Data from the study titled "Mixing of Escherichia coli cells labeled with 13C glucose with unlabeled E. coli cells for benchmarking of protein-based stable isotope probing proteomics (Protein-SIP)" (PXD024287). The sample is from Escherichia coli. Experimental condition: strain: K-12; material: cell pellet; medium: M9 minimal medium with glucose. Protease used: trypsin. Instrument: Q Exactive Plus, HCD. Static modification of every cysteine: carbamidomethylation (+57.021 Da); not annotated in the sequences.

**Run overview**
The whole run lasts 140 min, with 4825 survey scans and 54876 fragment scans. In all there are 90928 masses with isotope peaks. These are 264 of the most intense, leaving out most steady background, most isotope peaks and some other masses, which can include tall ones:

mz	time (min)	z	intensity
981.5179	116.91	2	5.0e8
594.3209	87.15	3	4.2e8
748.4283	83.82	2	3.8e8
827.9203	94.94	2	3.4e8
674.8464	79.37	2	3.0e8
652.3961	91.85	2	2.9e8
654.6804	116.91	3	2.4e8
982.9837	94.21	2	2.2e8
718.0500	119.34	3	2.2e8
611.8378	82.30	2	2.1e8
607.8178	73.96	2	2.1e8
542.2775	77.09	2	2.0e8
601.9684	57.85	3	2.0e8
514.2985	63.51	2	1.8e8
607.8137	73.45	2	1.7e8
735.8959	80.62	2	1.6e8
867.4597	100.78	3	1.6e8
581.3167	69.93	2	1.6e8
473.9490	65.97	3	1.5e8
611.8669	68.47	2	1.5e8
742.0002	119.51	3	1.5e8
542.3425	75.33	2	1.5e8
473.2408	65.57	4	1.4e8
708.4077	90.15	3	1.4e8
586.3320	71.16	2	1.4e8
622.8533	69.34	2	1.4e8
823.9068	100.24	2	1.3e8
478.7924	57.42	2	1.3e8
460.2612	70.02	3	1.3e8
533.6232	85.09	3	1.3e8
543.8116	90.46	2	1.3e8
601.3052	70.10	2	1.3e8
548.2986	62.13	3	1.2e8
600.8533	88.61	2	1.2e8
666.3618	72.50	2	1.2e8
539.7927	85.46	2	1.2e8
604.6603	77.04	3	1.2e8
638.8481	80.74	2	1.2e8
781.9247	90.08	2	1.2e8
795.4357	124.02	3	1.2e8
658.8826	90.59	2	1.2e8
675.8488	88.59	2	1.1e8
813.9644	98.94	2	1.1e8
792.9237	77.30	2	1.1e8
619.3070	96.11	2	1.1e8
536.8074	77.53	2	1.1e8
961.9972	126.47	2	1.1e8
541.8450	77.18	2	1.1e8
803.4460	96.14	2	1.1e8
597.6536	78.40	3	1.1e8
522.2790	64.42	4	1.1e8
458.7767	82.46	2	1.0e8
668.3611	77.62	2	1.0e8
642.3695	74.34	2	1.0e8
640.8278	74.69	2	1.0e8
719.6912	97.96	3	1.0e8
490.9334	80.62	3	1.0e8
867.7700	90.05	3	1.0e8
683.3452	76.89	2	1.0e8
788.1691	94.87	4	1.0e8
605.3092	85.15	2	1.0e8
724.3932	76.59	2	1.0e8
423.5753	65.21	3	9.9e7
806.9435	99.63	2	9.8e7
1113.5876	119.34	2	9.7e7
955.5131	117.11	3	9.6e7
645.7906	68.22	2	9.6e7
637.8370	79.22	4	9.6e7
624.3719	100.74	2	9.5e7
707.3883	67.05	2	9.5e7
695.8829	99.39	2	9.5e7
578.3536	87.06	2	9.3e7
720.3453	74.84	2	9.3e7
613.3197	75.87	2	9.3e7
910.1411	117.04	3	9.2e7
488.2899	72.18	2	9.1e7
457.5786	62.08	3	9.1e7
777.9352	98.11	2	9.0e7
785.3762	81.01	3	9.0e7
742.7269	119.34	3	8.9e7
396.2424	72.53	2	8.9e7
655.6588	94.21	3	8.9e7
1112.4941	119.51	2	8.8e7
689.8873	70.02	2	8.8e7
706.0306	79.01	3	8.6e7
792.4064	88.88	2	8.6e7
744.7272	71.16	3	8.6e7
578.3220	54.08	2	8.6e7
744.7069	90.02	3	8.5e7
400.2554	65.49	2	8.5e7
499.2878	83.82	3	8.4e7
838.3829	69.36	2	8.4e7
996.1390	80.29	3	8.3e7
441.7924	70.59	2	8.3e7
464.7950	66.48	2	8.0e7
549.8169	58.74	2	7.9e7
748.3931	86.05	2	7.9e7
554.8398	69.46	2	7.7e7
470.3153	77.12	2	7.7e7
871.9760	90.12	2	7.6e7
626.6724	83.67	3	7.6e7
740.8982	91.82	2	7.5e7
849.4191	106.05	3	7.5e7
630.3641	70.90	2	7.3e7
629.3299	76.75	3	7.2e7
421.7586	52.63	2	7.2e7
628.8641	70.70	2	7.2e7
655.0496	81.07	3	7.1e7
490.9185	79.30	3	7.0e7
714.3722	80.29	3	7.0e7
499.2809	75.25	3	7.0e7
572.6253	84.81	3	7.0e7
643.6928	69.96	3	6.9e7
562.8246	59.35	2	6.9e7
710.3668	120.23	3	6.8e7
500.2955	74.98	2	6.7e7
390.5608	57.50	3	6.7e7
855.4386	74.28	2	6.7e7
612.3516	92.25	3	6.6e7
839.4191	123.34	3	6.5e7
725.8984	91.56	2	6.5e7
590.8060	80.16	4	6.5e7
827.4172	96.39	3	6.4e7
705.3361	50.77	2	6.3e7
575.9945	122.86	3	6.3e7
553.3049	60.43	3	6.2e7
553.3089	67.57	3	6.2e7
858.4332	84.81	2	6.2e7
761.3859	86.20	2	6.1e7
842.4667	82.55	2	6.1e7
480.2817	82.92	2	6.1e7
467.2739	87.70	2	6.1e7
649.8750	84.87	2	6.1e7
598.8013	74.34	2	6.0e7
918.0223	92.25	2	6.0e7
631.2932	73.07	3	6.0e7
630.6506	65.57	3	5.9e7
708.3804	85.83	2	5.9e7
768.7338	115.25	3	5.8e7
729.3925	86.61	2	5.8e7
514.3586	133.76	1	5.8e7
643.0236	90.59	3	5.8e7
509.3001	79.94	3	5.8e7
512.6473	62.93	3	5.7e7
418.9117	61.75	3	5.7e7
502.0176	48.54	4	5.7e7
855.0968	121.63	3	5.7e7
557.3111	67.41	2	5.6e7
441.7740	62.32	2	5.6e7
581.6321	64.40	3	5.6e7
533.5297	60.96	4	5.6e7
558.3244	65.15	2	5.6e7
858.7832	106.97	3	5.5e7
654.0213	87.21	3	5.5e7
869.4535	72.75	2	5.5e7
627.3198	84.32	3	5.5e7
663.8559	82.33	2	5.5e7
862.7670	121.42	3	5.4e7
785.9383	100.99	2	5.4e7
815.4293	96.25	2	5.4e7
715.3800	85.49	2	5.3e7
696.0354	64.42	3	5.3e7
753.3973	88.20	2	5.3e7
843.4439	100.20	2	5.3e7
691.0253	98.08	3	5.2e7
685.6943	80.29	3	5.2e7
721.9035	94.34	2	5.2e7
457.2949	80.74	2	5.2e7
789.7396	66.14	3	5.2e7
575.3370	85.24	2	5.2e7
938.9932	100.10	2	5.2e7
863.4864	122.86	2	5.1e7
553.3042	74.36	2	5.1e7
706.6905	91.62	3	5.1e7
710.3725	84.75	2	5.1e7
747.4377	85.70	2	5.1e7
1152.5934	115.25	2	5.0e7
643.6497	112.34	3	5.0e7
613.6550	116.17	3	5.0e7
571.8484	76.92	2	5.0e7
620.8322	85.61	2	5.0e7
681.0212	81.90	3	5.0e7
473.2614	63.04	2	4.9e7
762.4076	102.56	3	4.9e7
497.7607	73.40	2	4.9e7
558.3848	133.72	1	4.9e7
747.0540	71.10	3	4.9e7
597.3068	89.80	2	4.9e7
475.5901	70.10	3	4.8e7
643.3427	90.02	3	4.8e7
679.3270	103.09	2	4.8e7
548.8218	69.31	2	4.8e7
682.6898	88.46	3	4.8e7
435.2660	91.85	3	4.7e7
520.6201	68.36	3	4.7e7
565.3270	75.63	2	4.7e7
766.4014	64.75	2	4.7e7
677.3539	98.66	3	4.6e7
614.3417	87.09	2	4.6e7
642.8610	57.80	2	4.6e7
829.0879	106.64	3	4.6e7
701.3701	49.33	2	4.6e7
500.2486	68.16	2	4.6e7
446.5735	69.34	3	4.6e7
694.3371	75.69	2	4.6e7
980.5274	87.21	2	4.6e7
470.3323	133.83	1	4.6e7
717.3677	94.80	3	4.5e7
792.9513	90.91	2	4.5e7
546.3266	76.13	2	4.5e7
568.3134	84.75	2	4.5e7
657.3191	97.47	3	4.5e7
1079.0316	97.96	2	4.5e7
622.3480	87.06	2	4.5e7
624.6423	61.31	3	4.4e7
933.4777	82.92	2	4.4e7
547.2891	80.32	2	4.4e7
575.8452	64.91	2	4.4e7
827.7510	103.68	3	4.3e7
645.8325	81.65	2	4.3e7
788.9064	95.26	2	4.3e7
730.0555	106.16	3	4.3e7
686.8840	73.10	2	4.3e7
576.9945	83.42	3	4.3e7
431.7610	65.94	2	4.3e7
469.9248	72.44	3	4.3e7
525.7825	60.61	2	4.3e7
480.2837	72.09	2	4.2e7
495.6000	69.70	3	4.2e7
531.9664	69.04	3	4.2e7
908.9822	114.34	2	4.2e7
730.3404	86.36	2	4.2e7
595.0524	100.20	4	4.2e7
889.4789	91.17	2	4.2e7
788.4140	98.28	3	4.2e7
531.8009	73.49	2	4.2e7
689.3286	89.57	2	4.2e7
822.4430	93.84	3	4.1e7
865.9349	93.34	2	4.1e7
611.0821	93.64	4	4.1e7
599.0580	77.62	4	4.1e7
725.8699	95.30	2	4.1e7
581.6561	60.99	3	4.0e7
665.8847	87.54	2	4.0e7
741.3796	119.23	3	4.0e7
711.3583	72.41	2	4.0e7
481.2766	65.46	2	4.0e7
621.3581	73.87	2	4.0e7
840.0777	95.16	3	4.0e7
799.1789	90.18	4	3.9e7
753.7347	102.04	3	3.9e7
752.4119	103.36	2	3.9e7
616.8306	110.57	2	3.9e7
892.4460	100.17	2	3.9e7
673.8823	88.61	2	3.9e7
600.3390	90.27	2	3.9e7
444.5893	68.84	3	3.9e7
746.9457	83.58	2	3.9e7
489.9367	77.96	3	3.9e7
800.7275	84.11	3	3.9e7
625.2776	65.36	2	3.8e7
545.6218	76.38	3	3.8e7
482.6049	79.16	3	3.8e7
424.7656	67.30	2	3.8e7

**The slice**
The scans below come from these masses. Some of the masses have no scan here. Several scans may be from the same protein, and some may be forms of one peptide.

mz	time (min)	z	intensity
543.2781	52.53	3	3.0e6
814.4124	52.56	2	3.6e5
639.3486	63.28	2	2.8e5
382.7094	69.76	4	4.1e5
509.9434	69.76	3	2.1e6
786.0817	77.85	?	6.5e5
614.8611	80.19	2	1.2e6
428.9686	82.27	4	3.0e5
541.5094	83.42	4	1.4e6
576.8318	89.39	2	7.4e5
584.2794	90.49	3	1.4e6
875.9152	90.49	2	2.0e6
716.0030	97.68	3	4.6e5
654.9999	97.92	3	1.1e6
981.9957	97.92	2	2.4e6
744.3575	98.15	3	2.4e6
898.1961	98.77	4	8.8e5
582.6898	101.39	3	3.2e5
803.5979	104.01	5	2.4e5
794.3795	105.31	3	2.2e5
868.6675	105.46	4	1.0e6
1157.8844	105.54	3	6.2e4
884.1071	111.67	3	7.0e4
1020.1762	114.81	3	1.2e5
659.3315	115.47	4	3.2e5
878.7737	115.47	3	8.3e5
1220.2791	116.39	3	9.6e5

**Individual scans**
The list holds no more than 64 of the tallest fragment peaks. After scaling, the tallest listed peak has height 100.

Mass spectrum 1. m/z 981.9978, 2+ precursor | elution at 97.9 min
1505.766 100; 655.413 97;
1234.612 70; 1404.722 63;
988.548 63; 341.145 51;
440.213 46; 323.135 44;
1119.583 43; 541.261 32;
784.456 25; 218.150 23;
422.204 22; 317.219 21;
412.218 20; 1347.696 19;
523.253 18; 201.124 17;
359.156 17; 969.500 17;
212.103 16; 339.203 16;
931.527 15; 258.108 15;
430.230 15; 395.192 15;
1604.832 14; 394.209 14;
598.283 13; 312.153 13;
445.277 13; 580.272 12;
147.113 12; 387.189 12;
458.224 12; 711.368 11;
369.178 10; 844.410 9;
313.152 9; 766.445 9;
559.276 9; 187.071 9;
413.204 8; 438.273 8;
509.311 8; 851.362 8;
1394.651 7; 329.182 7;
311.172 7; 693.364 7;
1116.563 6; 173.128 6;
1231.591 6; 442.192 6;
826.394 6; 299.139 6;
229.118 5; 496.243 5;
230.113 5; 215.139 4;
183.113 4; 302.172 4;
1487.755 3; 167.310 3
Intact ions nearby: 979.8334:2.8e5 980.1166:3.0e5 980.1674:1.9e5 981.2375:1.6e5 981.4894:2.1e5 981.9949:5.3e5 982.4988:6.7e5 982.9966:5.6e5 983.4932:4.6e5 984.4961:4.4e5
Peaks accounted for: {"y1": 147.11, "y2": 218.15, "y3": 317.22, "y4": 445.28, "y6": 655.41, "y7": 784.46, "y8": 931.53, "y9": 988.55, "y10": 1119.58, "y11": 1234.61, "y12": 1347.70, "y13": 1404.72, "y14": 1505.77, "y15": 1604.83, "b2": 187.07, "b3": 258.11, "b4": 359.16, "b5": 458.22, "b6": 559.28, "b9": 844.41, "y2-NH3": 201.12, "y7-H2O": 766.45, "y14-H2O": 1487.76, "b4-H2O": 341.15, "b5-H2O": 440.21, "b6-H2O": 541.26, "b7-H2O": 598.28, "b8-H2O": 711.37, "b9-H2O": 826.39, "a3": 230.11, "a5": 430.23, "int LD": 229.12, "int TVT": 302.17, "int GATV": 329.18, "int PLQ": 339.20, "int TGLD": 387.19, "int PLQV": 438.27, "int PLQVA": 509.31}
Peptide candidates: {"EGATVTGLDMGFEPLQVAK": 0.99}
From: Ubiquinone biosynthesis O-methyltransferase (ubiG, P17993)
Probable second peptide in the scan: ELLSQYDFPGDDTPIVR (2+, m/z 982.99): y9 969.50, y10 1116.56, y11 1231.59, y12 1394.65

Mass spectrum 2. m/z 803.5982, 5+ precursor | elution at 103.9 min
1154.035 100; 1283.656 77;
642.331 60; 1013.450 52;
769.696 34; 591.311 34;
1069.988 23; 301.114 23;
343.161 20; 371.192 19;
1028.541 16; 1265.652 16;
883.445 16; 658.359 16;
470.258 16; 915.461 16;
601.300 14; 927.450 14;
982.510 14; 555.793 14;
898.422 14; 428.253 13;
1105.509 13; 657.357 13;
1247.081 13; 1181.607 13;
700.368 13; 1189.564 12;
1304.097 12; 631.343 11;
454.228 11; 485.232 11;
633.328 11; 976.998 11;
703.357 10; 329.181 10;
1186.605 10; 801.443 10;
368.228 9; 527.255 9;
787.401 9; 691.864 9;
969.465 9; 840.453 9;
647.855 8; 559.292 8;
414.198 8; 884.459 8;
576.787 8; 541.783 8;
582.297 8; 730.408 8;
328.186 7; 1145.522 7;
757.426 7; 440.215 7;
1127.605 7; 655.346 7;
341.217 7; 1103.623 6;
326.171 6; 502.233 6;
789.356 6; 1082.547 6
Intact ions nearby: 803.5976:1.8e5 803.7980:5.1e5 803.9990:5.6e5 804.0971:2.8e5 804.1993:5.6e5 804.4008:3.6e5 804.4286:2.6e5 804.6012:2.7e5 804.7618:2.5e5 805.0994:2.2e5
Peaks accounted for: {"y9^2+": 559.29, "y13^2+": 789.36, "y17^2+": 1013.45, "y18^2+": 1069.99, "y19^2+": 1105.51, "y20^2+": 1154.04, "y20^3+": 769.70, "y21^2+": 1189.56, "y22^2+": 1247.08, "y23^2+": 1304.10, "b3": 328.19, "b6": 657.36, "b6^2+": 329.18, "b8": 883.45, "b9": 982.51, "b10^2+": 555.79, "b11": 1181.61, "b11^2+": 591.31, "b12^2+": 647.86, "y20-NH3^2+": 1145.52, "b11-H2O^2+": 582.30, "int NDA": 301.11, "int PEV": 326.17, "int LLN": 341.22, "int LND": 343.16, "int LNDA": 414.20, "int NPEV": 440.22, "int PEVQ": 454.23}
Peptide candidates: {"VLDSKNPEVQALLNDAPALGDYLDEESREHFAGLCK": 0.90}
From: Histidine--tRNA ligase (hisS, P60908)
Probable second peptide in the scan: GDVVVMVSGALVPSGTTNTASVHVL (3+, m/z 804.09): y3 368.23, b4 371.19, b5 470.26, b6 601.30, b7 700.37, b8 787.40, y8 840.45, b10 915.46, b11 1028.54, b12 1127.61, y12 1186.61, y13 1283.66

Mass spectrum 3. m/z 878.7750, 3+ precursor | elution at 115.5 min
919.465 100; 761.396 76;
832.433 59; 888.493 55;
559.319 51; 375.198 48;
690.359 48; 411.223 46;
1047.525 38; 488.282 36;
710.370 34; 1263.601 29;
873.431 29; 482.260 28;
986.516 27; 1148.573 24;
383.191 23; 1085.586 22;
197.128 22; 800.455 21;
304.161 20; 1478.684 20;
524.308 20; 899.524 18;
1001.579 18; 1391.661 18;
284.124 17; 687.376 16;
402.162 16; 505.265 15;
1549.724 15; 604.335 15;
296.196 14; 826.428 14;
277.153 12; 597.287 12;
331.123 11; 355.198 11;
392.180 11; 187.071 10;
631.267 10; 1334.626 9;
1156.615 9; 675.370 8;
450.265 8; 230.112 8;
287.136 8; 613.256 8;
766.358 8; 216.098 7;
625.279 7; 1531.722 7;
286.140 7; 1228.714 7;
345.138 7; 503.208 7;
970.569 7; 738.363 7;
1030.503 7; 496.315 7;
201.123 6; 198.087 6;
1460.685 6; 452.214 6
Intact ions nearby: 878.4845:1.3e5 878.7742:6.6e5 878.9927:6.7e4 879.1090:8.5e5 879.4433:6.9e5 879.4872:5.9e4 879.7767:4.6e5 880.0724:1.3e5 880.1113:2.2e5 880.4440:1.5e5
Peaks accounted for: {"y2": 304.16, "y3": 375.20, "y4": 488.28, "y5": 559.32, "y6": 690.36, "y7": 761.40, "y8": 832.43, "y9": 919.47, "y10": 1047.53, "y11": 1148.57, "y12": 1263.60, "y13": 1334.63, "y14": 1391.66, "y15": 1478.68, "y16": 1549.72, "b2": 187.07, "b3": 284.12, "b4": 383.19, "b5": 482.26, "b6": 597.29, "b7": 710.37, "b8": 873.43, "b9": 986.52, "b10": 1085.59, "b11": 1156.62, "y2-NH3": 287.14, "y10-NH3": 1030.50, "y15-H2O": 1460.69, "y16-H2O": 1531.72, "y16-H2O^2+": 766.36, "a4": 355.20, "int PV": 197.13, "int QS-H2O": 198.09, "int QS": 216.10, "int TQ": 230.11, "int IY": 277.15, "int PVV": 296.20, "int SGAD": 331.12, "int DTQ": 345.14, "int DIY": 392.18, "int DPVV": 411.22, "int DIYL": 505.27, "int PVVDI": 524.31}
Peptide candidates: {"ADPVVDIYLVASGADTQSAAMALAER": 0.99}
From: Histidine--tRNA ligase (hisS, P60908)

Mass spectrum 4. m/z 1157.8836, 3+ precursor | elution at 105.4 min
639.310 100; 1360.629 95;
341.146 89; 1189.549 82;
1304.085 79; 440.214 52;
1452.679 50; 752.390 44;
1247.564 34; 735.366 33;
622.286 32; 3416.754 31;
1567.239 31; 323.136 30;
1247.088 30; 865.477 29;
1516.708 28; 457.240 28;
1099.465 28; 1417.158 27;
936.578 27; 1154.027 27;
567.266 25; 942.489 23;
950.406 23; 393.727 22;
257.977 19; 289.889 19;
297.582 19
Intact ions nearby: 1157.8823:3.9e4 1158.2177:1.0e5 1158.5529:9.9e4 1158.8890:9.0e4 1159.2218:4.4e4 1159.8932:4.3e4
Compared with scan 2, this peptide measures about 542.33 Da lighter. Shared peaks include that scan's y20^2+, y21^2+, y22^2+ and y23^2+.
Peaks accounted for: {"y20^2+": 1154.03, "y21^2+": 1189.55, "y22^2+": 1247.09, "y23^2+": 1304.09, "y24^2+": 1360.63, "y25^2+": 1417.16, "y26^2+": 1452.68, "y27^2+": 1516.71, "b3": 341.15, "b4": 440.21, "b6": 639.31, "b7": 752.39, "b8": 865.48, "b3-H2O": 323.14, "b6-NH3": 622.29, "b7-NH3": 735.37}
Peptide candidates: {"NPEVQALLNDAPALGDYLDEESREHFAGLCK": 0.90}
From: Histidine--tRNA ligase (hisS, P60908)

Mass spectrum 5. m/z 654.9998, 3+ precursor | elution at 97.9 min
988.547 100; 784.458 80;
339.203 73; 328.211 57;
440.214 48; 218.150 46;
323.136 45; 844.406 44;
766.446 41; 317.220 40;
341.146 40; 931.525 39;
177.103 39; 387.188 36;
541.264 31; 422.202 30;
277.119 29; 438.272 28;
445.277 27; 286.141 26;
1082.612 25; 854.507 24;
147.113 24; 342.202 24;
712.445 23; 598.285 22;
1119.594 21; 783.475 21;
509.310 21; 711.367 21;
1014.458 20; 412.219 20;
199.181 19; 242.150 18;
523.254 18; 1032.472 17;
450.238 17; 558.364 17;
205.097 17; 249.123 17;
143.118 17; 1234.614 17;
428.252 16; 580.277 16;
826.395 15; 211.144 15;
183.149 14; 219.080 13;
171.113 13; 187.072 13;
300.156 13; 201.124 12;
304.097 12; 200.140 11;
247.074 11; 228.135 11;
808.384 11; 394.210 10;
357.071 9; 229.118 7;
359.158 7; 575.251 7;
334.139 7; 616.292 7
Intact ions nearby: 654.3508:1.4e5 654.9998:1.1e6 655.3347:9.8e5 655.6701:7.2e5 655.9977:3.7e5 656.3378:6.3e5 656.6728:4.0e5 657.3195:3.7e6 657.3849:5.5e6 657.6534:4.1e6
Same neutral mass as scan 1, in a different charge state and at about the same time. Recurring here: scan 1's y2, y3, y4, y7, y8, y9, y10 and y11.
Peaks accounted for: {"y1": 147.11, "y2": 218.15, "y3": 317.22, "y4": 445.28, "y5": 558.36, "y6^2+": 328.21, "y7": 784.46, "y8": 931.53, "y9": 988.55, "y10": 1119.59, "y11": 1234.61, "b2": 187.07, "b4": 359.16, "b7": 616.29, "b9": 844.41, "b11": 1032.47, "y2-H2O": 200.14, "y2-NH3": 201.12, "y4-NH3": 428.25, "y7-H2O": 766.45, "b4-H2O": 341.15, "b5-H2O": 440.21, "b6-H2O": 541.26, "b7-H2O": 598.29, "b8-H2O": 711.37, "b9-H2O": 826.40, "b11-H2O": 1014.46, "int GL-CO": 143.12, "int GL": 171.11, "int GF-CO": 177.10, "int PL-CO": 183.15, "int GF": 205.10, "int PL": 211.14, "int DM-CO": 219.08, "int QV": 228.14, "int LD": 229.12, "int LQ": 242.15, "int DM": 247.07, "int FE-CO": 249.12, "int FE": 277.12, "int GLD": 286.14, "int DMG": 304.10, "int GFE": 334.14, "int PLQ": 339.20, "int TGLD": 387.19, "int PLQV": 438.27, "int PLQVA": 509.31}
Peptide candidates: {"EGATVTGLDMGFEPLQVAK": 0.99}
From: Ubiquinone biosynthesis O-methyltransferase (ubiG, P17993)

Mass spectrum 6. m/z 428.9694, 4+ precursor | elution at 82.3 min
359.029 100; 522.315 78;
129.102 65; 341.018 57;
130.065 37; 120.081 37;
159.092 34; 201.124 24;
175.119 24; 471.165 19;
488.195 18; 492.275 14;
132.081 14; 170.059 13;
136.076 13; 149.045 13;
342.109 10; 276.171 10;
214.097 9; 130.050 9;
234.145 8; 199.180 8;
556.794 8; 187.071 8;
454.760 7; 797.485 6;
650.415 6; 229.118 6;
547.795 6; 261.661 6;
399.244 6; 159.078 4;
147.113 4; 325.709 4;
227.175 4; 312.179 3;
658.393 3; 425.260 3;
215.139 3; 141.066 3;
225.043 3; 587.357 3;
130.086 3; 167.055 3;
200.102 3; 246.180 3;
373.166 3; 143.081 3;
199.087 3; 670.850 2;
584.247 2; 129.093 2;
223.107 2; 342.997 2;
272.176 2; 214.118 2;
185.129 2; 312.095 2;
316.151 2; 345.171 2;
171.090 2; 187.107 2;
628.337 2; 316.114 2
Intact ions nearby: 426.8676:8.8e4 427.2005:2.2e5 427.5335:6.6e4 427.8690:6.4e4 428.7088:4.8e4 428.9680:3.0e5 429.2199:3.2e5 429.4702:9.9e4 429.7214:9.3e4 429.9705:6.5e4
Peaks accounted for: {"y1": 175.12, "y2": 312.18, "y3": 425.26, "y4": 522.32, "y4^2+": 261.66, "y5": 650.42, "y5^2+": 325.71, "y6": 797.49, "y6^2+": 399.24, "y8^2+": 492.28, "y9^2+": 556.79, "y11^2+": 670.85, "b2": 373.17, "b3": 488.20, "y7-H2O^2+": 454.76, "y9-H2O^2+": 547.80, "a2": 345.17, "int EGE": 316.11, "immonium F": 120.08, "immonium W": 159.09}
Peptide candidates: {"WWDLEGEFKPLHR": 0.99}
From: Ubiquinone biosynthesis O-methyltransferase (ubiG, P17993)

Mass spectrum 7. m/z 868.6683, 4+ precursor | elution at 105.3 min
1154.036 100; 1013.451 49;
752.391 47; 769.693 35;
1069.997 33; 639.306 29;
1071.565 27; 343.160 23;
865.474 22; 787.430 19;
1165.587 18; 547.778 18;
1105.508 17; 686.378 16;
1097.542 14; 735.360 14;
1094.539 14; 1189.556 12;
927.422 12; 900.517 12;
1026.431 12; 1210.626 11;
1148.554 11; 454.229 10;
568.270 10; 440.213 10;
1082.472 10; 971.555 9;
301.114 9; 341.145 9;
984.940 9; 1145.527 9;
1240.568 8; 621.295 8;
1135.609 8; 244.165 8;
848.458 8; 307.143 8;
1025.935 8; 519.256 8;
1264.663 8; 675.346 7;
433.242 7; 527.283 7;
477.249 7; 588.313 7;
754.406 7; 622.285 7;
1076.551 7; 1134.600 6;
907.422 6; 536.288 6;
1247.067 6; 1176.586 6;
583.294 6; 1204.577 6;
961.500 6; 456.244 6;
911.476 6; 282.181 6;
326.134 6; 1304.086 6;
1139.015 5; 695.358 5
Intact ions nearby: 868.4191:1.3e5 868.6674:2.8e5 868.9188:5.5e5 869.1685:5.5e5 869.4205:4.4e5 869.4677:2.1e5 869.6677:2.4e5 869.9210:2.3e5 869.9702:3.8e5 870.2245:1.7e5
The same neutral mass as scan 4, at another charge and at about the same time. Shared peaks include scan 4's b4, b6, b7, b8, y20^2+, y21^2+, y22^2+ and y23^2+.
Peaks accounted for: {"y2": 307.14, "y4": 477.25, "y6": 695.36, "y10": 1204.58, "y15^2+": 927.42, "y16^2+": 984.94, "y17^2+": 1013.45, "y18^2+": 1070.00, "y19^2+": 1105.51, "y20^2+": 1154.04, "y20^3+": 769.69, "y21^2+": 1189.56, "y22^2+": 1247.07, "y23^2+": 1304.09, "y24^3+": 907.42, "b3": 341.15, "b4": 440.21, "b5": 568.27, "b6": 639.31, "b7": 752.39, "b8": 865.47, "b10": 1094.54, "b11": 1165.59, "y20-NH3^2+": 1145.53, "b6-H2O": 621.30, "b6-NH3": 622.29, "b7-NH3": 735.36, "b8-NH3": 848.46, "b9-H2O": 961.50, "b11-NH3": 1148.55, "int PAL": 282.18, "int NDA": 301.11, "int LND": 343.16, "int PEVQ": 454.23, "int LLND": 456.24}
Peptide candidates: {"NPEVQALLNDAPALGDYLDEESREHFAGLCK": 0.95}
From: Histidine--tRNA ligase (hisS, P60908)

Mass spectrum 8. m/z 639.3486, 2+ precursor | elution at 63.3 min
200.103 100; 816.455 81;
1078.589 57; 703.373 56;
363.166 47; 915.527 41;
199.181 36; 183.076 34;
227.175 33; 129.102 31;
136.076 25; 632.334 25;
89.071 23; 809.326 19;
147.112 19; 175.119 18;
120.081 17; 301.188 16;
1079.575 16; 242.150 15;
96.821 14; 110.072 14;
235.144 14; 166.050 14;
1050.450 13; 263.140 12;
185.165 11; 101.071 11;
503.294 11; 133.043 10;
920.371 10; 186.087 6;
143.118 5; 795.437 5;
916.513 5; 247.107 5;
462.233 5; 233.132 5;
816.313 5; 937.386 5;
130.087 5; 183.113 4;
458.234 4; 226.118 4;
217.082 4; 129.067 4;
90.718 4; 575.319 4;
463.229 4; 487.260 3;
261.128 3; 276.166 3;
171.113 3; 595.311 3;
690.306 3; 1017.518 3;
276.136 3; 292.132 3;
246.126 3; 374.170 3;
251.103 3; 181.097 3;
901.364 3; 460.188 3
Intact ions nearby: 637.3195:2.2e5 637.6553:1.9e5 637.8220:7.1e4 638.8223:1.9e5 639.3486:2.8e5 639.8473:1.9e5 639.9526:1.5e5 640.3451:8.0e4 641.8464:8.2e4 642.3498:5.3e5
Peaks accounted for: {"y1": 175.12, "y2": 276.17, "y4": 503.29, "y5": 632.33, "y6": 703.37, "y7": 816.46, "y8": 915.53, "y9": 1078.59, "b2": 200.10, "b3": 363.17, "b4": 462.23, "b5": 575.32, "y10-NH3^2+": 595.31, "b2-NH3": 183.08, "int YV-CO": 235.14, "int YV": 263.14, "int QY": 292.13, "immonium Q": 101.07, "immonium Y": 136.08}
Peptide candidates: {"AQYVLAEQVTR": 0.99}
From: Tyrosine--tRNA ligase (tyrS, P0AGK0)

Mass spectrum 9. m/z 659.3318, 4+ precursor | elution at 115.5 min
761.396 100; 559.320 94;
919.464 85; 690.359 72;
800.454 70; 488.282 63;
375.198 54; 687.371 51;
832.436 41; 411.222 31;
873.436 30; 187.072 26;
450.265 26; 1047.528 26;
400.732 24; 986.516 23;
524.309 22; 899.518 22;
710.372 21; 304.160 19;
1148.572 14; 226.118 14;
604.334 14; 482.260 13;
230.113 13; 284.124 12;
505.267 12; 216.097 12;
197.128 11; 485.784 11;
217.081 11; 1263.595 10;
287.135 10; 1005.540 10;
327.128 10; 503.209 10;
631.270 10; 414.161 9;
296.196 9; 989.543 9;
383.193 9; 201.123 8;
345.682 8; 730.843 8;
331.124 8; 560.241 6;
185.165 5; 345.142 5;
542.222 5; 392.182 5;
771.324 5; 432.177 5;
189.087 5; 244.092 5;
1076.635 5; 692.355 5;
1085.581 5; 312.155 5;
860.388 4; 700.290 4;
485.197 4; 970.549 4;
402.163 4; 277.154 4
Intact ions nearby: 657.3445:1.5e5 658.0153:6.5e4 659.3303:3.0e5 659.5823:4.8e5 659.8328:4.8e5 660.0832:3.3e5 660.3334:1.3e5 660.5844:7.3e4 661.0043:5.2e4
The same neutral mass as scan 3, in a different charge state and at about the same time. Shared peaks include that scan's y5, y6, y7, y8, y9, y10, y11 and y12.
Peaks accounted for: {"y2": 304.16, "y3": 375.20, "y4": 488.28, "y5": 559.32, "y6": 690.36, "y6^2+": 345.68, "y7": 761.40, "y8": 832.44, "y9": 919.46, "y10": 1047.53, "y11": 1148.57, "y12": 1263.60, "b2": 187.07, "b3": 284.12, "b4": 383.19, "b5": 482.26, "b7": 710.37, "b8": 873.44, "b9": 986.52, "b10": 1085.58, "y2-NH3": 287.14, "y15-H2O^2+": 730.84, "b7-H2O": 692.36, "int DT-CO": 189.09, "int PV": 197.13, "int QS": 216.10, "int DT": 217.08, "int TQ": 230.11, "int GAD": 244.09, "int IY": 277.15, "int PVV": 296.20, "int DPV": 312.16, "int DTQ-H2O": 327.13, "int SGAD": 331.12, "int DTQ": 345.14, "int DIY": 392.18, "int DPVV": 411.22, "int DIYL": 505.27, "int PVVDI": 524.31, "int PVVDIY": 687.37}
Peptide candidates: {"ADPVVDIYLVASGADTQSAAMALAER": 0.99}
From: Histidine--tRNA ligase (hisS, P60908)

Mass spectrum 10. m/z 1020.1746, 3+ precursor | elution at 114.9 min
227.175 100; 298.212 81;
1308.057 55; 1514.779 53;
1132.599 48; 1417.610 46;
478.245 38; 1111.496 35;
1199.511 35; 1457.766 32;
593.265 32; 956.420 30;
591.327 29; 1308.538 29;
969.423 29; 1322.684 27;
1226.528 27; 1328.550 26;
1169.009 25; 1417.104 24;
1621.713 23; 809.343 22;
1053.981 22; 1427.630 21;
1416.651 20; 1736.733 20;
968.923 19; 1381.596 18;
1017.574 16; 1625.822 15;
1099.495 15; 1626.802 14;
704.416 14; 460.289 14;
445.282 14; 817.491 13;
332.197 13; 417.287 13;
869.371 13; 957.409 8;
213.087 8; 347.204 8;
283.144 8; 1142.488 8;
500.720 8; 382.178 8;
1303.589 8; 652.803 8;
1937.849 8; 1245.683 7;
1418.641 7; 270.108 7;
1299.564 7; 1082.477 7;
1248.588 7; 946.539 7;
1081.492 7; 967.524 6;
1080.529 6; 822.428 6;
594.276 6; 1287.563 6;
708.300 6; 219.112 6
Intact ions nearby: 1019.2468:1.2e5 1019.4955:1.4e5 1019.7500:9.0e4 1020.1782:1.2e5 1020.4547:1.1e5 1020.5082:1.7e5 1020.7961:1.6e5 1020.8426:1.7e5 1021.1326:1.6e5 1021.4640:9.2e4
Peaks accounted for: {"y3": 347.20, "y4": 460.29, "y5": 591.33, "y6": 704.42, "y7": 817.49, "y8": 946.54, "y9": 1017.57, "y10": 1132.60, "y11": 1245.68, "y13": 1457.77, "y14": 1514.78, "b8^2+": 500.72, "b9": 1099.50, "b11": 1303.59, "b12": 1416.65, "y15-NH3": 1625.82, "b9-H2O": 1081.49, "b9-NH3": 1082.48, "int GPD": 270.11}
Peptide candidates: {"QFHQLGCEVFGLQGPDIDAELIMLTAR": 0.99}
From: Histidine--tRNA ligase (hisS, P60908)

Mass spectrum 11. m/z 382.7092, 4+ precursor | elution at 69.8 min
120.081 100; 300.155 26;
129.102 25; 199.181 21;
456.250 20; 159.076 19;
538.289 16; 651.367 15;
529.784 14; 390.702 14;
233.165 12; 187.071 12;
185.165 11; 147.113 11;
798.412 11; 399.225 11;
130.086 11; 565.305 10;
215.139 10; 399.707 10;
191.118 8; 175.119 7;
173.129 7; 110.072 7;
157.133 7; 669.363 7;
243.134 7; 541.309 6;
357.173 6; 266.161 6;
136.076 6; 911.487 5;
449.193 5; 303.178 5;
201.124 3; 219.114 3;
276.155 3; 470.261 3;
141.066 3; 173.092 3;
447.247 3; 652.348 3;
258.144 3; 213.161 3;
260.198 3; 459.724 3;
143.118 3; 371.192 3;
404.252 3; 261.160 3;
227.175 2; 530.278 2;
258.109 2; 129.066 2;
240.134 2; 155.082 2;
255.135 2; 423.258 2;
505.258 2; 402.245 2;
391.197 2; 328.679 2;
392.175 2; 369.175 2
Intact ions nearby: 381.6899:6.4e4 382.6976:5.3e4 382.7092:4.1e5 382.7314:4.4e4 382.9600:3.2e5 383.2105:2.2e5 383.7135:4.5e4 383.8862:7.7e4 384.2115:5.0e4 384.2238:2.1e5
Peaks accounted for: {"y1": 147.11, "y2": 276.16, "y3": 404.25, "y4": 541.31, "y5": 669.36, "y6": 798.41, "y6^2+": 399.71, "y7": 911.49, "y7^2+": 456.25, "y8^2+": 529.78, "y9^2+": 565.31, "b2": 187.07, "b3": 300.16, "b4": 399.23, "b5": 470.26, "y1-H2O": 129.10, "y1-NH3": 130.09, "y2-H2O": 258.14, "y5-H2O": 651.37, "y5-NH3": 652.35, "y6-H2O^2+": 390.70, "y6-NH3^2+": 391.20, "y7-H2O^2+": 447.25, "a2": 159.08, "int LV-CO": 185.17, "int AF-CO": 191.12, "int LV": 213.16, "int LE-CO": 215.14, "int AF": 219.11, "int FL-CO": 233.17, "int LE": 243.13, "int EQ": 258.11, "int FL": 261.16, "int HK": 266.16, "int LEQ": 371.19, "immonium H": 110.07, "immonium F": 120.08}
Peptide candidates: {"DALVAFLEQHKEK": 0.99}
From: Histidine--tRNA ligase (hisS, P60908)

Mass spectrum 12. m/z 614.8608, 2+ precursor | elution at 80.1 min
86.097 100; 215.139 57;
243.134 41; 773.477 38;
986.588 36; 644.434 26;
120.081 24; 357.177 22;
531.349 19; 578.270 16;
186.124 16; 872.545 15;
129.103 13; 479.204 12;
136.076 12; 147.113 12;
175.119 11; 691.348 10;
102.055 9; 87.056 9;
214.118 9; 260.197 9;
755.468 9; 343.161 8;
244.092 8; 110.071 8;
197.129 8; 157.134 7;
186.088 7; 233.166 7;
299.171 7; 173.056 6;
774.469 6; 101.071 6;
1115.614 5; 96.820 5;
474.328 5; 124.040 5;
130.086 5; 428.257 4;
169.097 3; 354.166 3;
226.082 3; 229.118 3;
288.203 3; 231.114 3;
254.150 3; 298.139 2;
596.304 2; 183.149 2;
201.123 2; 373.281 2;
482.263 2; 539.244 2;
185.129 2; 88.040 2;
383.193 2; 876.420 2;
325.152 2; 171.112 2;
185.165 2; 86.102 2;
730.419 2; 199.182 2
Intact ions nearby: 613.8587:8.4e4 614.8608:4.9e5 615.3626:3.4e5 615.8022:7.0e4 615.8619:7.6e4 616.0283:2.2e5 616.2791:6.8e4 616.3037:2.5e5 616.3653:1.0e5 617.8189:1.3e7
Peaks accounted for: {"y1": 147.11, "y2": 260.20, "y3": 373.28, "y4": 474.33, "y5": 531.35, "y6": 644.43, "y7": 773.48, "y8": 872.55, "y9": 986.59, "b2": 243.13, "b3": 357.18, "y1-H2O": 129.10, "y1-NH3": 130.09, "y7-H2O": 755.47, "a2": 215.14, "int IG": 171.11, "int NV-CO": 186.12, "int VE-CO": 201.12, "int NV": 214.12, "int EN-H2O": 226.08, "int VE": 229.12, "int EN": 244.09, "int ENV-H2O": 325.15, "int ENV": 343.16, "immonium L/I": 86.10, "immonium N": 87.06, "immonium E": 102.06}
Peptide candidates: {"LENVEIGTILK": 0.99}
From: Protein AsmA (asmA, P28249)

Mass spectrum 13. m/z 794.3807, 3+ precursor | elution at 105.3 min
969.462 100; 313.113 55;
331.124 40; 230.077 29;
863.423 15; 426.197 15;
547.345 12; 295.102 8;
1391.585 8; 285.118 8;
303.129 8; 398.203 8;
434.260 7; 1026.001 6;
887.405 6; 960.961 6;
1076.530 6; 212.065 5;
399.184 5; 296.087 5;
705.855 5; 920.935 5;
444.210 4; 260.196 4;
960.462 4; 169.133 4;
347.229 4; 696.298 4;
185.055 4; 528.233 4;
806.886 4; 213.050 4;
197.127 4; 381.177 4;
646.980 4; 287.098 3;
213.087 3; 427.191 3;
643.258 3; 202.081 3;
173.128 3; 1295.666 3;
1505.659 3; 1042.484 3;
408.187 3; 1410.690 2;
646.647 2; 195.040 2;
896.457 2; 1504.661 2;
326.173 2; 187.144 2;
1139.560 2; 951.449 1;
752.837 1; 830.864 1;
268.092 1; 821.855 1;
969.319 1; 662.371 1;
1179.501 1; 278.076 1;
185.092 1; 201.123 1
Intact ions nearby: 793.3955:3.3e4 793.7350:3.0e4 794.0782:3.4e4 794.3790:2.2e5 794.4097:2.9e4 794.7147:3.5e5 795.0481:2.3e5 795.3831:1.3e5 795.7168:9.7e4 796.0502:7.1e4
Peaks accounted for: {"y2": 260.20, "y3": 347.23, "y4": 434.26, "y5": 547.35, "y6": 662.37, "y8": 896.46, "y10": 1139.56, "y11": 1295.67, "y12": 1410.69, "y12^2+": 705.86, "y14^2+": 806.89, "y15^2+": 863.42, "y16^2+": 920.94, "y17^2+": 969.46, "y18^2+": 1026.00, "y19^2+": 1076.53, "b2": 230.08, "b3": 331.12, "b4": 444.21, "y17-H2O^2+": 960.46, "y17-NH3^2+": 960.96, "b2-H2O": 212.07, "b2-NH3": 213.05, "b3-H2O": 313.11, "b4-H2O": 426.20, "a2": 202.08, "a3": 303.13, "int LS-CO": 173.13, "int PD-CO": 185.09, "int LS": 201.12, "int PD": 213.09, "int LPD": 326.17, "int PDLSD": 528.23, "int PDLSDD": 643.26}
Peptide candidates: {"DNTLPDLSDDRGWSFDISSLK": 0.99}
From: Protein AsmA (asmA, P28249)

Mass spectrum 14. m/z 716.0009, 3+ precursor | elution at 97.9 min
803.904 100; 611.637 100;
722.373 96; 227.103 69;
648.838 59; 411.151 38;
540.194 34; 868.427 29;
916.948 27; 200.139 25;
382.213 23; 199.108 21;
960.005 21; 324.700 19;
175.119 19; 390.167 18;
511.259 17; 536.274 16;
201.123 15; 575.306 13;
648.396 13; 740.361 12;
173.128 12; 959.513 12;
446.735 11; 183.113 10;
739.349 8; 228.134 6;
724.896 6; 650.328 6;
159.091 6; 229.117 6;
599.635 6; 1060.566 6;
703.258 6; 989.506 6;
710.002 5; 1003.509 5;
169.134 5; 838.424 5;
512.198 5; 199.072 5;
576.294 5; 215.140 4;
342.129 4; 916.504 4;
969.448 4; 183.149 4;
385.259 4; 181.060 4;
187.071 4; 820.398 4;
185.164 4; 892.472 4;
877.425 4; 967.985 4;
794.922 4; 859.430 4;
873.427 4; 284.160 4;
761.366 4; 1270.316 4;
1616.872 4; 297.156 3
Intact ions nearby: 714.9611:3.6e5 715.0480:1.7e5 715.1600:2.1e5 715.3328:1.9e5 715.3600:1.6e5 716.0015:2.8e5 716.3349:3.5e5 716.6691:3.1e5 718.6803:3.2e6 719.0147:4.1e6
Peaks accounted for: {"y1": 175.12, "y5": 648.40, "y5^2+": 324.70, "y6^2+": 382.21, "y7": 892.47, "y7^2+": 446.74, "y8^2+": 511.26, "y9^2+": 575.31, "y10^2+": 648.84, "y11^2+": 722.37, "y12^2+": 803.90, "y13^2+": 868.43, "y14^2+": 916.95, "y14^3+": 611.64, "b2": 199.07, "b4": 411.15, "b5": 540.19, "b6": 703.26, "b2-H2O": 181.06, "a5": 512.20, "p-H2O^3+": 710.00, "int PE-CO": 199.11, "int PE": 227.10, "int DPE": 342.13, "int PEY": 390.17}
Peptide candidates: {"(pyro)-QSDPEYFFKEEDRLFGR": 0.99}
From: Tyrosine--tRNA ligase (tyrS, P0AGK0)

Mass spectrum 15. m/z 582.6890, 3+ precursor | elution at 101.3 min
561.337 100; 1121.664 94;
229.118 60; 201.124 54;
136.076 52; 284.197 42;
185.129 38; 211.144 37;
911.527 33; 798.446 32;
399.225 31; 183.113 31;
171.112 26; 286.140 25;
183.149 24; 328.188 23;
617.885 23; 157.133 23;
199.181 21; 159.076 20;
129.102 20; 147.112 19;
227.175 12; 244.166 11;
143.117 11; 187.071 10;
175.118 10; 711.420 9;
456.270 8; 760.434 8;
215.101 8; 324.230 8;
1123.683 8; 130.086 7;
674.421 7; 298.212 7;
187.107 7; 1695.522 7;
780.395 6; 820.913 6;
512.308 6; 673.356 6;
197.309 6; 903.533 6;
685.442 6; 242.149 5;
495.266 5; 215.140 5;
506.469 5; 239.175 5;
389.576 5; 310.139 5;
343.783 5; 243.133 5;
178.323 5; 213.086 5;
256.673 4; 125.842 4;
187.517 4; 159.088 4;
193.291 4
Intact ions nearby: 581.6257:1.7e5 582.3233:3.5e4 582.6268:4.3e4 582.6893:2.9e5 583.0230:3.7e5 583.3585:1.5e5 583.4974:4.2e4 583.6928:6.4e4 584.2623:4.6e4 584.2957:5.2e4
Peaks accounted for: {"y1": 147.11, "y6": 711.42, "y7": 798.45, "y8": 911.53, "y8^2+": 456.27, "y10": 1121.66, "y10^2+": 561.34, "y11^2+": 617.89, "y12^2+": 674.42, "b2": 229.12, "b3": 328.19, "b4": 399.23, "b5": 512.31, "y1-H2O": 129.10, "y1-NH3": 130.09, "y4-NH3^2+": 215.14, "a2": 201.12, "int VA-CO": 143.12, "int AL-CO": 157.13, "int VA": 171.11, "int LP-CO": 183.15, "int AL": 185.13, "int SV": 187.11, "int LL-CO": 199.18, "int LP": 211.14, "int DV": 215.10, "int LL": 227.18, "int QL": 242.15, "int VAL": 284.20, "int DVA": 286.14, "int ALL": 298.21, "int LLP": 324.23}
Peptide candidates: {"LDVALLPLLSHQLSVK": 0.99}
From: Protein AsmA (asmA, P28249)

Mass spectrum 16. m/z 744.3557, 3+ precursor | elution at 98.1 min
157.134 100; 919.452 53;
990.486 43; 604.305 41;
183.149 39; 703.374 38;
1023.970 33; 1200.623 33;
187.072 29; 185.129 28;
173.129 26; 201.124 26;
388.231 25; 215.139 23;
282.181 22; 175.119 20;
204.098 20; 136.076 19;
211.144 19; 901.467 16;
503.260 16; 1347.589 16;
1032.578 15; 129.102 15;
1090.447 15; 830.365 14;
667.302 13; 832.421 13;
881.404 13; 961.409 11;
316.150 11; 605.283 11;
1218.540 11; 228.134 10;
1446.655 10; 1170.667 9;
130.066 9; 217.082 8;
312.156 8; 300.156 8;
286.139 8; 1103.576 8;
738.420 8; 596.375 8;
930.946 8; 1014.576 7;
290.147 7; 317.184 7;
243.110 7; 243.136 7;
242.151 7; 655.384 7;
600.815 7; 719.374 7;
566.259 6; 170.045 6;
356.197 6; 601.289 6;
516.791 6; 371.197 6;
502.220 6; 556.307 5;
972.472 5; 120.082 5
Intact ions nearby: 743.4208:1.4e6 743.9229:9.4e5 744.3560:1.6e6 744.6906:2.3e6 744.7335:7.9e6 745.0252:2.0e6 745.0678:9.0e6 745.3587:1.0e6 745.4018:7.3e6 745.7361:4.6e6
Peaks accounted for: {"y1": 175.12, "y2": 290.15, "y4": 566.26, "y5": 667.30, "y6": 830.37, "y7": 961.41, "y8": 1090.45, "y9": 1218.54, "y10": 1347.59, "y11": 1446.66, "y14^2+": 881.40, "y15^2+": 930.95, "y17^2+": 1023.97, "b2": 185.13, "b3": 242.15, "b4": 371.20, "a2": 157.13, "int GEV": 286.14, "int IGE": 300.16, "int VTD": 316.15, "immonium F": 120.08, "immonium Y": 136.08}
Peptide candidates: {"AIGEVTDVVEKEMYTFEDR": 0.99}
From: Histidine--tRNA ligase (hisS, P60908)

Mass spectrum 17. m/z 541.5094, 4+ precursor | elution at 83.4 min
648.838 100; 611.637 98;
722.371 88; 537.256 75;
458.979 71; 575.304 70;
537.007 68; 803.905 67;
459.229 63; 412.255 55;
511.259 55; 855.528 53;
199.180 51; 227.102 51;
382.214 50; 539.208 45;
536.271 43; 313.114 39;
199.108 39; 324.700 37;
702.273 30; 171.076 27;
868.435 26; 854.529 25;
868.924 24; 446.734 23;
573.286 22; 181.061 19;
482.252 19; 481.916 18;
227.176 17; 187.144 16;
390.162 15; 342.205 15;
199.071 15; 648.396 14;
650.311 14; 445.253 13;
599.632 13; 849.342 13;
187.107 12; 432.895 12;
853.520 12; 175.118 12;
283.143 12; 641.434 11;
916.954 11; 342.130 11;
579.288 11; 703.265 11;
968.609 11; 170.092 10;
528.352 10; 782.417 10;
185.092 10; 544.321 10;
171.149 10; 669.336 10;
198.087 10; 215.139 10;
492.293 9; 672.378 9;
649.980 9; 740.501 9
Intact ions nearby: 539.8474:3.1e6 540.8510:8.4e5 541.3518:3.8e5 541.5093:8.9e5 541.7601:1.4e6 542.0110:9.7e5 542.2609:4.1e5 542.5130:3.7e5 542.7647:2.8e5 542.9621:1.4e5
Compared with scan 14, this peptide measures about 17.03 Da heavier. Shared peaks include scan 14's y8^2+, y9^2+, y10^2+, y11^2+, y12^2+, y13^2+, y14^2+ and y14^3+.
Peaks accounted for: {"y1": 175.12, "y4": 492.29, "y5": 648.40, "y5^2+": 324.70, "y6^2+": 382.21, "y7^2+": 446.73, "y8^2+": 511.26, "y9^2+": 575.30, "y10^2+": 648.84, "y10^3+": 432.90, "y11^2+": 722.37, "y11^3+": 481.92, "y12^2+": 803.91, "y12^3+": 536.27, "y13^2+": 868.44, "y13^3+": 579.29, "y14^2+": 916.95, "y14^3+": 611.64, "y14^4+": 458.98, "y15^3+": 649.98, "b2-H2O": 198.09, "b2-NH3": 199.07, "b3-H2O": 313.11, "b5-H2O": 539.21, "b6-H2O": 702.27, "b7-H2O": 849.34, "p-H2O^4+": 537.01, "p-NH3^4+": 537.26, "int PE-CO": 199.11, "int PE": 227.10, "int DPE": 342.13, "y14^4+ iso1": 459.23, "y11^3+ iso1": 482.25, "y15^3+ iso1": 650.31}
Peptide candidates: {"QSDPEYFFKEEDRLFGR": 0.99}
From: Tyrosine--tRNA ligase (tyrS, P0AGK0)

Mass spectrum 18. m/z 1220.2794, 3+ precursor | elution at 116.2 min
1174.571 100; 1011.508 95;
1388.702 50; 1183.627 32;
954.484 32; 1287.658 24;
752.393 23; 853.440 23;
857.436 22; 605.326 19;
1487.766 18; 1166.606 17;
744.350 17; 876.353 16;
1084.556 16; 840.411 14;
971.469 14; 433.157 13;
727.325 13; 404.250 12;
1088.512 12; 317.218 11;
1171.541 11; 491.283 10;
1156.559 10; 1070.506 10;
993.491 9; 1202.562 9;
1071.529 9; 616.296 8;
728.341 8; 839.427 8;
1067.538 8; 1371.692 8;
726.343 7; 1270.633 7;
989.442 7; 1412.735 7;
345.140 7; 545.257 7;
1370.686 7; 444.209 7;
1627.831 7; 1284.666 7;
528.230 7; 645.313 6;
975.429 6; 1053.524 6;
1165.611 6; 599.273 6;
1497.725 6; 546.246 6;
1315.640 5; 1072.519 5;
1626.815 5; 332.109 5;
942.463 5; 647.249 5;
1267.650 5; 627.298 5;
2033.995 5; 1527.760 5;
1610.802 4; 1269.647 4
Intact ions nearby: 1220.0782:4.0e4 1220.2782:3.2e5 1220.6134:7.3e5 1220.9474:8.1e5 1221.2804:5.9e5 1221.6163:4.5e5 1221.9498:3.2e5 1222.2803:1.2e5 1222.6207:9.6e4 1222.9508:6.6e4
Peaks accounted for: {"y3": 317.22, "y4": 404.25, "y5": 491.28, "y6": 605.33, "y7": 752.39, "y8": 853.44, "y9": 954.48, "y10": 1011.51, "y11": 1174.57, "y12": 1287.66, "y13": 1388.70, "y14": 1487.77, "b5": 545.26, "b6": 616.30, "b7": 744.35, "b8": 857.44, "b9": 971.47, "b10": 1084.56, "b11": 1183.63, "b12": 1284.67, "b13": 1412.74, "b14": 1527.76, "b15": 1626.82, "y10-H2O": 993.49, "y11-H2O": 1156.56, "y12-H2O": 1269.65, "y12-NH3": 1270.63, "y13-H2O": 1370.69, "y13-NH3": 1371.69, "b5-NH3": 528.23, "b6-NH3": 599.27, "b7-H2O": 726.34, "b7-NH3": 727.33, "b8-H2O": 839.43, "b8-NH3": 840.41, "b10-NH3": 1067.54, "b11-H2O": 1165.61, "b11-NH3": 1166.61, "b12-NH3": 1267.65, "int SED": 332.11, "int TQD": 345.14, "int TSED": 433.16, "int VTQD": 444.21, "b15 iso1": 1627.83}
Peptide candidates: {"ITTDNAQINLVTQDVTSEDLVTLYGTTFNSSGLK": 0.99}
From: Lipopolysaccharide export system protein LptC (lptC, P0ADW1)

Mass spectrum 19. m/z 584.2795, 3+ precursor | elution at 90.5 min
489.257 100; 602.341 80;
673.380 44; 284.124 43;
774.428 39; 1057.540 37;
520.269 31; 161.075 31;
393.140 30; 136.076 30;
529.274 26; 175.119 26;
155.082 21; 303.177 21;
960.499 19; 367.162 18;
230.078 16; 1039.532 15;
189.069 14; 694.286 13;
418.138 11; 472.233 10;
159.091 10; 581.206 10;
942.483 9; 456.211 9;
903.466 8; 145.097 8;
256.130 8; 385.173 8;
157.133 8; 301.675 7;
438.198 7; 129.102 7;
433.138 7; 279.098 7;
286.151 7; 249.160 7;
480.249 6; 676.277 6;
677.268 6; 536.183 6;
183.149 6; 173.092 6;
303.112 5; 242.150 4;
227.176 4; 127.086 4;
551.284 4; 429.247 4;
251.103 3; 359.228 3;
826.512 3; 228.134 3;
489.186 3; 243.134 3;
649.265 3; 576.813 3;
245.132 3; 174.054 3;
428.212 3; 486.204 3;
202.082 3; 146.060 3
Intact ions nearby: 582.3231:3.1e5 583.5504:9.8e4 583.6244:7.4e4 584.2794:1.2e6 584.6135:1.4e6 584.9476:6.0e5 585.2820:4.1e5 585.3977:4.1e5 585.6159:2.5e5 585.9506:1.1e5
Peaks accounted for: {"y1": 175.12, "y2": 303.18, "y3": 489.26, "y3^2+": 245.13, "y4": 602.34, "y4^2+": 301.68, "y5": 673.38, "y6": 774.43, "y7": 903.47, "y8": 960.50, "y9": 1057.54, "y9^2+": 529.27, "b2": 189.07, "b3": 303.11, "b4": 418.14, "b5": 581.21, "b6": 694.29, "y2-NH3": 286.15, "y3-NH3": 472.23, "y8-H2O": 942.48, "y9-H2O": 1039.53, "y9-H2O^2+": 520.27, "y10-H2O^2+": 576.81, "b6-H2O": 676.28, "a2": 161.08, "int PG-CO": 127.09, "int TA-CO": 145.10, "int PG": 155.08, "int TA": 173.09, "int ND-CO": 202.08, "int ND": 230.08, "int DY-CO": 251.10, "int DY": 279.10, "int PGE": 284.12, "int PGET": 385.17, "int NDY": 393.14, "int PGETA": 456.21, "immonium Y": 136.08, "immonium W": 159.09}
Peptide candidates: {"GMNDYLPGETAIWQR": 0.99}
From: Histidine--tRNA ligase (hisS, P60908)

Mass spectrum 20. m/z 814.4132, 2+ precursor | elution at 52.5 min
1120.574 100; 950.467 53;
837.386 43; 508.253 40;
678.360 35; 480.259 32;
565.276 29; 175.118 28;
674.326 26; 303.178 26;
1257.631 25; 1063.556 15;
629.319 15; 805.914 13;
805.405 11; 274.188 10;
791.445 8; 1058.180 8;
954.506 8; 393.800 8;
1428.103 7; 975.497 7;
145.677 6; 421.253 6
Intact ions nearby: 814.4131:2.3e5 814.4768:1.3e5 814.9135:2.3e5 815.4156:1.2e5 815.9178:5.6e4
Peaks accounted for: {"y1": 175.12, "y2": 303.18, "y5": 674.33, "y6": 837.39, "y7": 950.47, "y8": 1063.56, "y9": 1120.57, "y10": 1257.63, "y10^2+": 629.32, "b5": 508.25, "b6": 565.28, "b7": 678.36, "b8": 791.45, "b9": 954.51, "a5": 480.26, "p-H2O^2+": 805.41, "p-NH3^2+": 805.91}
Peptide candidates: {"AGIEHGLLYNQEQR": 0.99}
From: Histidine--tRNA ligase (hisS, P60908)

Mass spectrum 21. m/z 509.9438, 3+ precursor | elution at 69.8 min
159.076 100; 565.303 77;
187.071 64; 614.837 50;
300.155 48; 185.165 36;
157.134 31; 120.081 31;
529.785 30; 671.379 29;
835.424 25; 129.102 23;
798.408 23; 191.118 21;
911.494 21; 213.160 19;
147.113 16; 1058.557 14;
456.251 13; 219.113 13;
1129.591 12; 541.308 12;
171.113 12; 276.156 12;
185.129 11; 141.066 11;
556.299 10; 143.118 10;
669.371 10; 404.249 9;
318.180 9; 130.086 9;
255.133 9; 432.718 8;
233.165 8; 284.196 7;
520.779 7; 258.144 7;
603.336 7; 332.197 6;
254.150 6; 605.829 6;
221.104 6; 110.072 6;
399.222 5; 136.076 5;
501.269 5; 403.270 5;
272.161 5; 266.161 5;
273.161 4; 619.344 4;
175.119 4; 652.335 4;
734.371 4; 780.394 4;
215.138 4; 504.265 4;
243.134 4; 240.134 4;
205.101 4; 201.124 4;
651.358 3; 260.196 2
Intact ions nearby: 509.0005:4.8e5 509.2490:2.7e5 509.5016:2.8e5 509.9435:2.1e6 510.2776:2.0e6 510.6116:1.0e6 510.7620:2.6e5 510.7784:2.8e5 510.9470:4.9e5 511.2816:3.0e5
The same neutral mass as scan 11, in a different charge state and at about the same time. Recurring here: that scan's y3, y4, y5, y6, y7, y7^2+, y8^2+ and y9^2+.
Peaks accounted for: {"y1": 147.11, "y2": 276.16, "y3": 404.25, "y4": 541.31, "y5": 669.37, "y6": 798.41, "y7": 911.49, "y7^2+": 456.25, "y8": 1058.56, "y8^2+": 529.79, "y9": 1129.59, "y9^2+": 565.30, "y10^2+": 614.84, "y11^2+": 671.38, "b2": 187.07, "b3": 300.16, "b4": 399.22, "y1-H2O": 129.10, "y1-NH3": 130.09, "y2-H2O": 258.14, "y5-H2O": 651.36, "y5-NH3": 652.34, "y6-H2O": 780.39, "y8-H2O^2+": 520.78, "y9-H2O^2+": 556.30, "y10-H2O^2+": 605.83, "a2": 159.08, "a3": 272.16, "p-NH3^3+": 504.27, "int VA-CO": 143.12, "int AL-CO": 157.13, "int VA": 171.11, "int AL": 185.13, "int LV-CO": 185.17, "int AF-CO": 191.12, "int LV": 213.16, "int LE-CO": 215.14, "int AF": 219.11, "int LE": 243.13, "int HK": 266.16, "int ALV": 284.20, "int VAF": 318.18, "int AFL": 332.20, "immonium H": 110.07, "immonium F": 120.08}
Peptide candidates: {"DALVAFLEQHKEK": 0.99}
From: Histidine--tRNA ligase (hisS, P60908)

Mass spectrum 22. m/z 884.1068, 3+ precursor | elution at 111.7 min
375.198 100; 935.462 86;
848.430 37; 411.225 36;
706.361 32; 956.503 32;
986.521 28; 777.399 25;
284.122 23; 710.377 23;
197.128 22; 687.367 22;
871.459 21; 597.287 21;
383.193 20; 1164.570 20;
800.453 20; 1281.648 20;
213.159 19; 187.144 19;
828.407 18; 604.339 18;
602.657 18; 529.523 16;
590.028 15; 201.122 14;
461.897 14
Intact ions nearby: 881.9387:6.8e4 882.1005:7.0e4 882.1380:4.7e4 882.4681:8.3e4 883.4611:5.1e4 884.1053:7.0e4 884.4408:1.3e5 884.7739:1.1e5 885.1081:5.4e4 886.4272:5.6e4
Compared with scan 3, this peptide measures about 16.00 Da heavier. Shared peaks include scan 3's b3, b4, b6, b7, b9 and y3. Moved by the same mass: scan 3's y6 to 706.36, y7 to 777.40, y8 to 848.43, y9 to 935.46, y11 to 1164.57.
Peaks accounted for: {"y3": 375.20, "y6": 706.36, "y7": 777.40, "y8": 848.43, "y9": 935.46, "y11": 1164.57, "b3": 284.12, "b4": 383.19, "b6": 597.29, "b7": 710.38, "b9": 986.52, "y9-CH4SO": 871.46, "y25-NH3^2+": 1281.65, "int PV": 197.13, "int LV": 213.16, "int DPVV": 411.23}
Peptide candidates: {"ADPVVDIYLVASGADTQSAAM(ox)ALAER": 0.90}
From: Histidine--tRNA ligase (hisS, P60908)

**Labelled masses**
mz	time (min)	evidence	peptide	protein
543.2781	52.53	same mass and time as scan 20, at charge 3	AGIEHGLLYNQEQR	hisS
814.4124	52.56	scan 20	AGIEHGLLYNQEQR	hisS
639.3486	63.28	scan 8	AQYVLAEQVTR	tyrS
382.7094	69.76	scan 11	DALVAFLEQHKEK	hisS
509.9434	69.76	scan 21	DALVAFLEQHKEK	hisS
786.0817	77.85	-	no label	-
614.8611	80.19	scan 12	LENVEIGTILK	asmA
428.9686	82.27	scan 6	WWDLEGEFKPLHR	ubiG
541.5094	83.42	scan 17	QSDPEYFFKEEDRLFGR	tyrS
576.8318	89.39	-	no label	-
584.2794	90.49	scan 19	GMNDYLPGETAIWQR	hisS
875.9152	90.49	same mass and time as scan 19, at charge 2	GMNDYLPGETAIWQR	hisS
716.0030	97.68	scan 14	(pyro)-QSDPEYFFKEEDRLFGR	tyrS
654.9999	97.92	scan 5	EGATVTGLDMGFEPLQVAK	ubiG
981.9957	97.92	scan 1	EGATVTGLDMGFEPLQVAK	ubiG
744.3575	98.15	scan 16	AIGEVTDVVEKEMYTFEDR	hisS
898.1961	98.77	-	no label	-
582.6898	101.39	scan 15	LDVALLPLLSHQLSVK	asmA
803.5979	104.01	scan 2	VLDSKNPEVQALLNDAPALGDYLDEESREHFAGLCK	hisS
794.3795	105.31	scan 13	DNTLPDLSDDRGWSFDISSLK	asmA
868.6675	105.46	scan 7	NPEVQALLNDAPALGDYLDEESREHFAGLCK	hisS
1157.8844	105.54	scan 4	NPEVQALLNDAPALGDYLDEESREHFAGLCK	hisS
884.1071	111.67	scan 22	ADPVVDIYLVASGADTQSAAM(ox)ALAER	hisS
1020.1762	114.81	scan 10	QFHQLGCEVFGLQGPDIDAELIMLTAR	hisS
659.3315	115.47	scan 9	ADPVVDIYLVASGADTQSAAMALAER	hisS
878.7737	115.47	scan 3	ADPVVDIYLVASGADTQSAAMALAER	hisS
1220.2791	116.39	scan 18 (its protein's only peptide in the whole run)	ITTDNAQINLVTQDVTSEDLVTLYGTTFNSSGLK	lptC (rests on one peptide)

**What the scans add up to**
- Scans 1, 5 and 6: 2 peptides of Ubiquinone biosynthesis O-methyltransferase (ubiG, P17993). These scans cover residues 27-39 and 77-95 of its 240 residues.
- Scans 2, 3, 4, 7, 9, 10, 11, 16, 19, 20, 21 and 22: 8 peptides of Histidine--tRNA ligase (hisS, P60908). These scans cover residues 10-24, 55-73, 91-104, 124-150, 179-191, 207-242 and 325-350 of its 424 residues.
- Scans 8, 14 and 17: 2 peptides of Tyrosine--tRNA ligase (tyrS, P0AGK0). These scans cover residues 299-309 and 391-407 of its 424 residues.
- Scans 12, 13 and 15: 3 peptides of Protein AsmA (asmA, P28249). These scans cover residues 87-102, 131-151 and 406-416 of its 617 residues.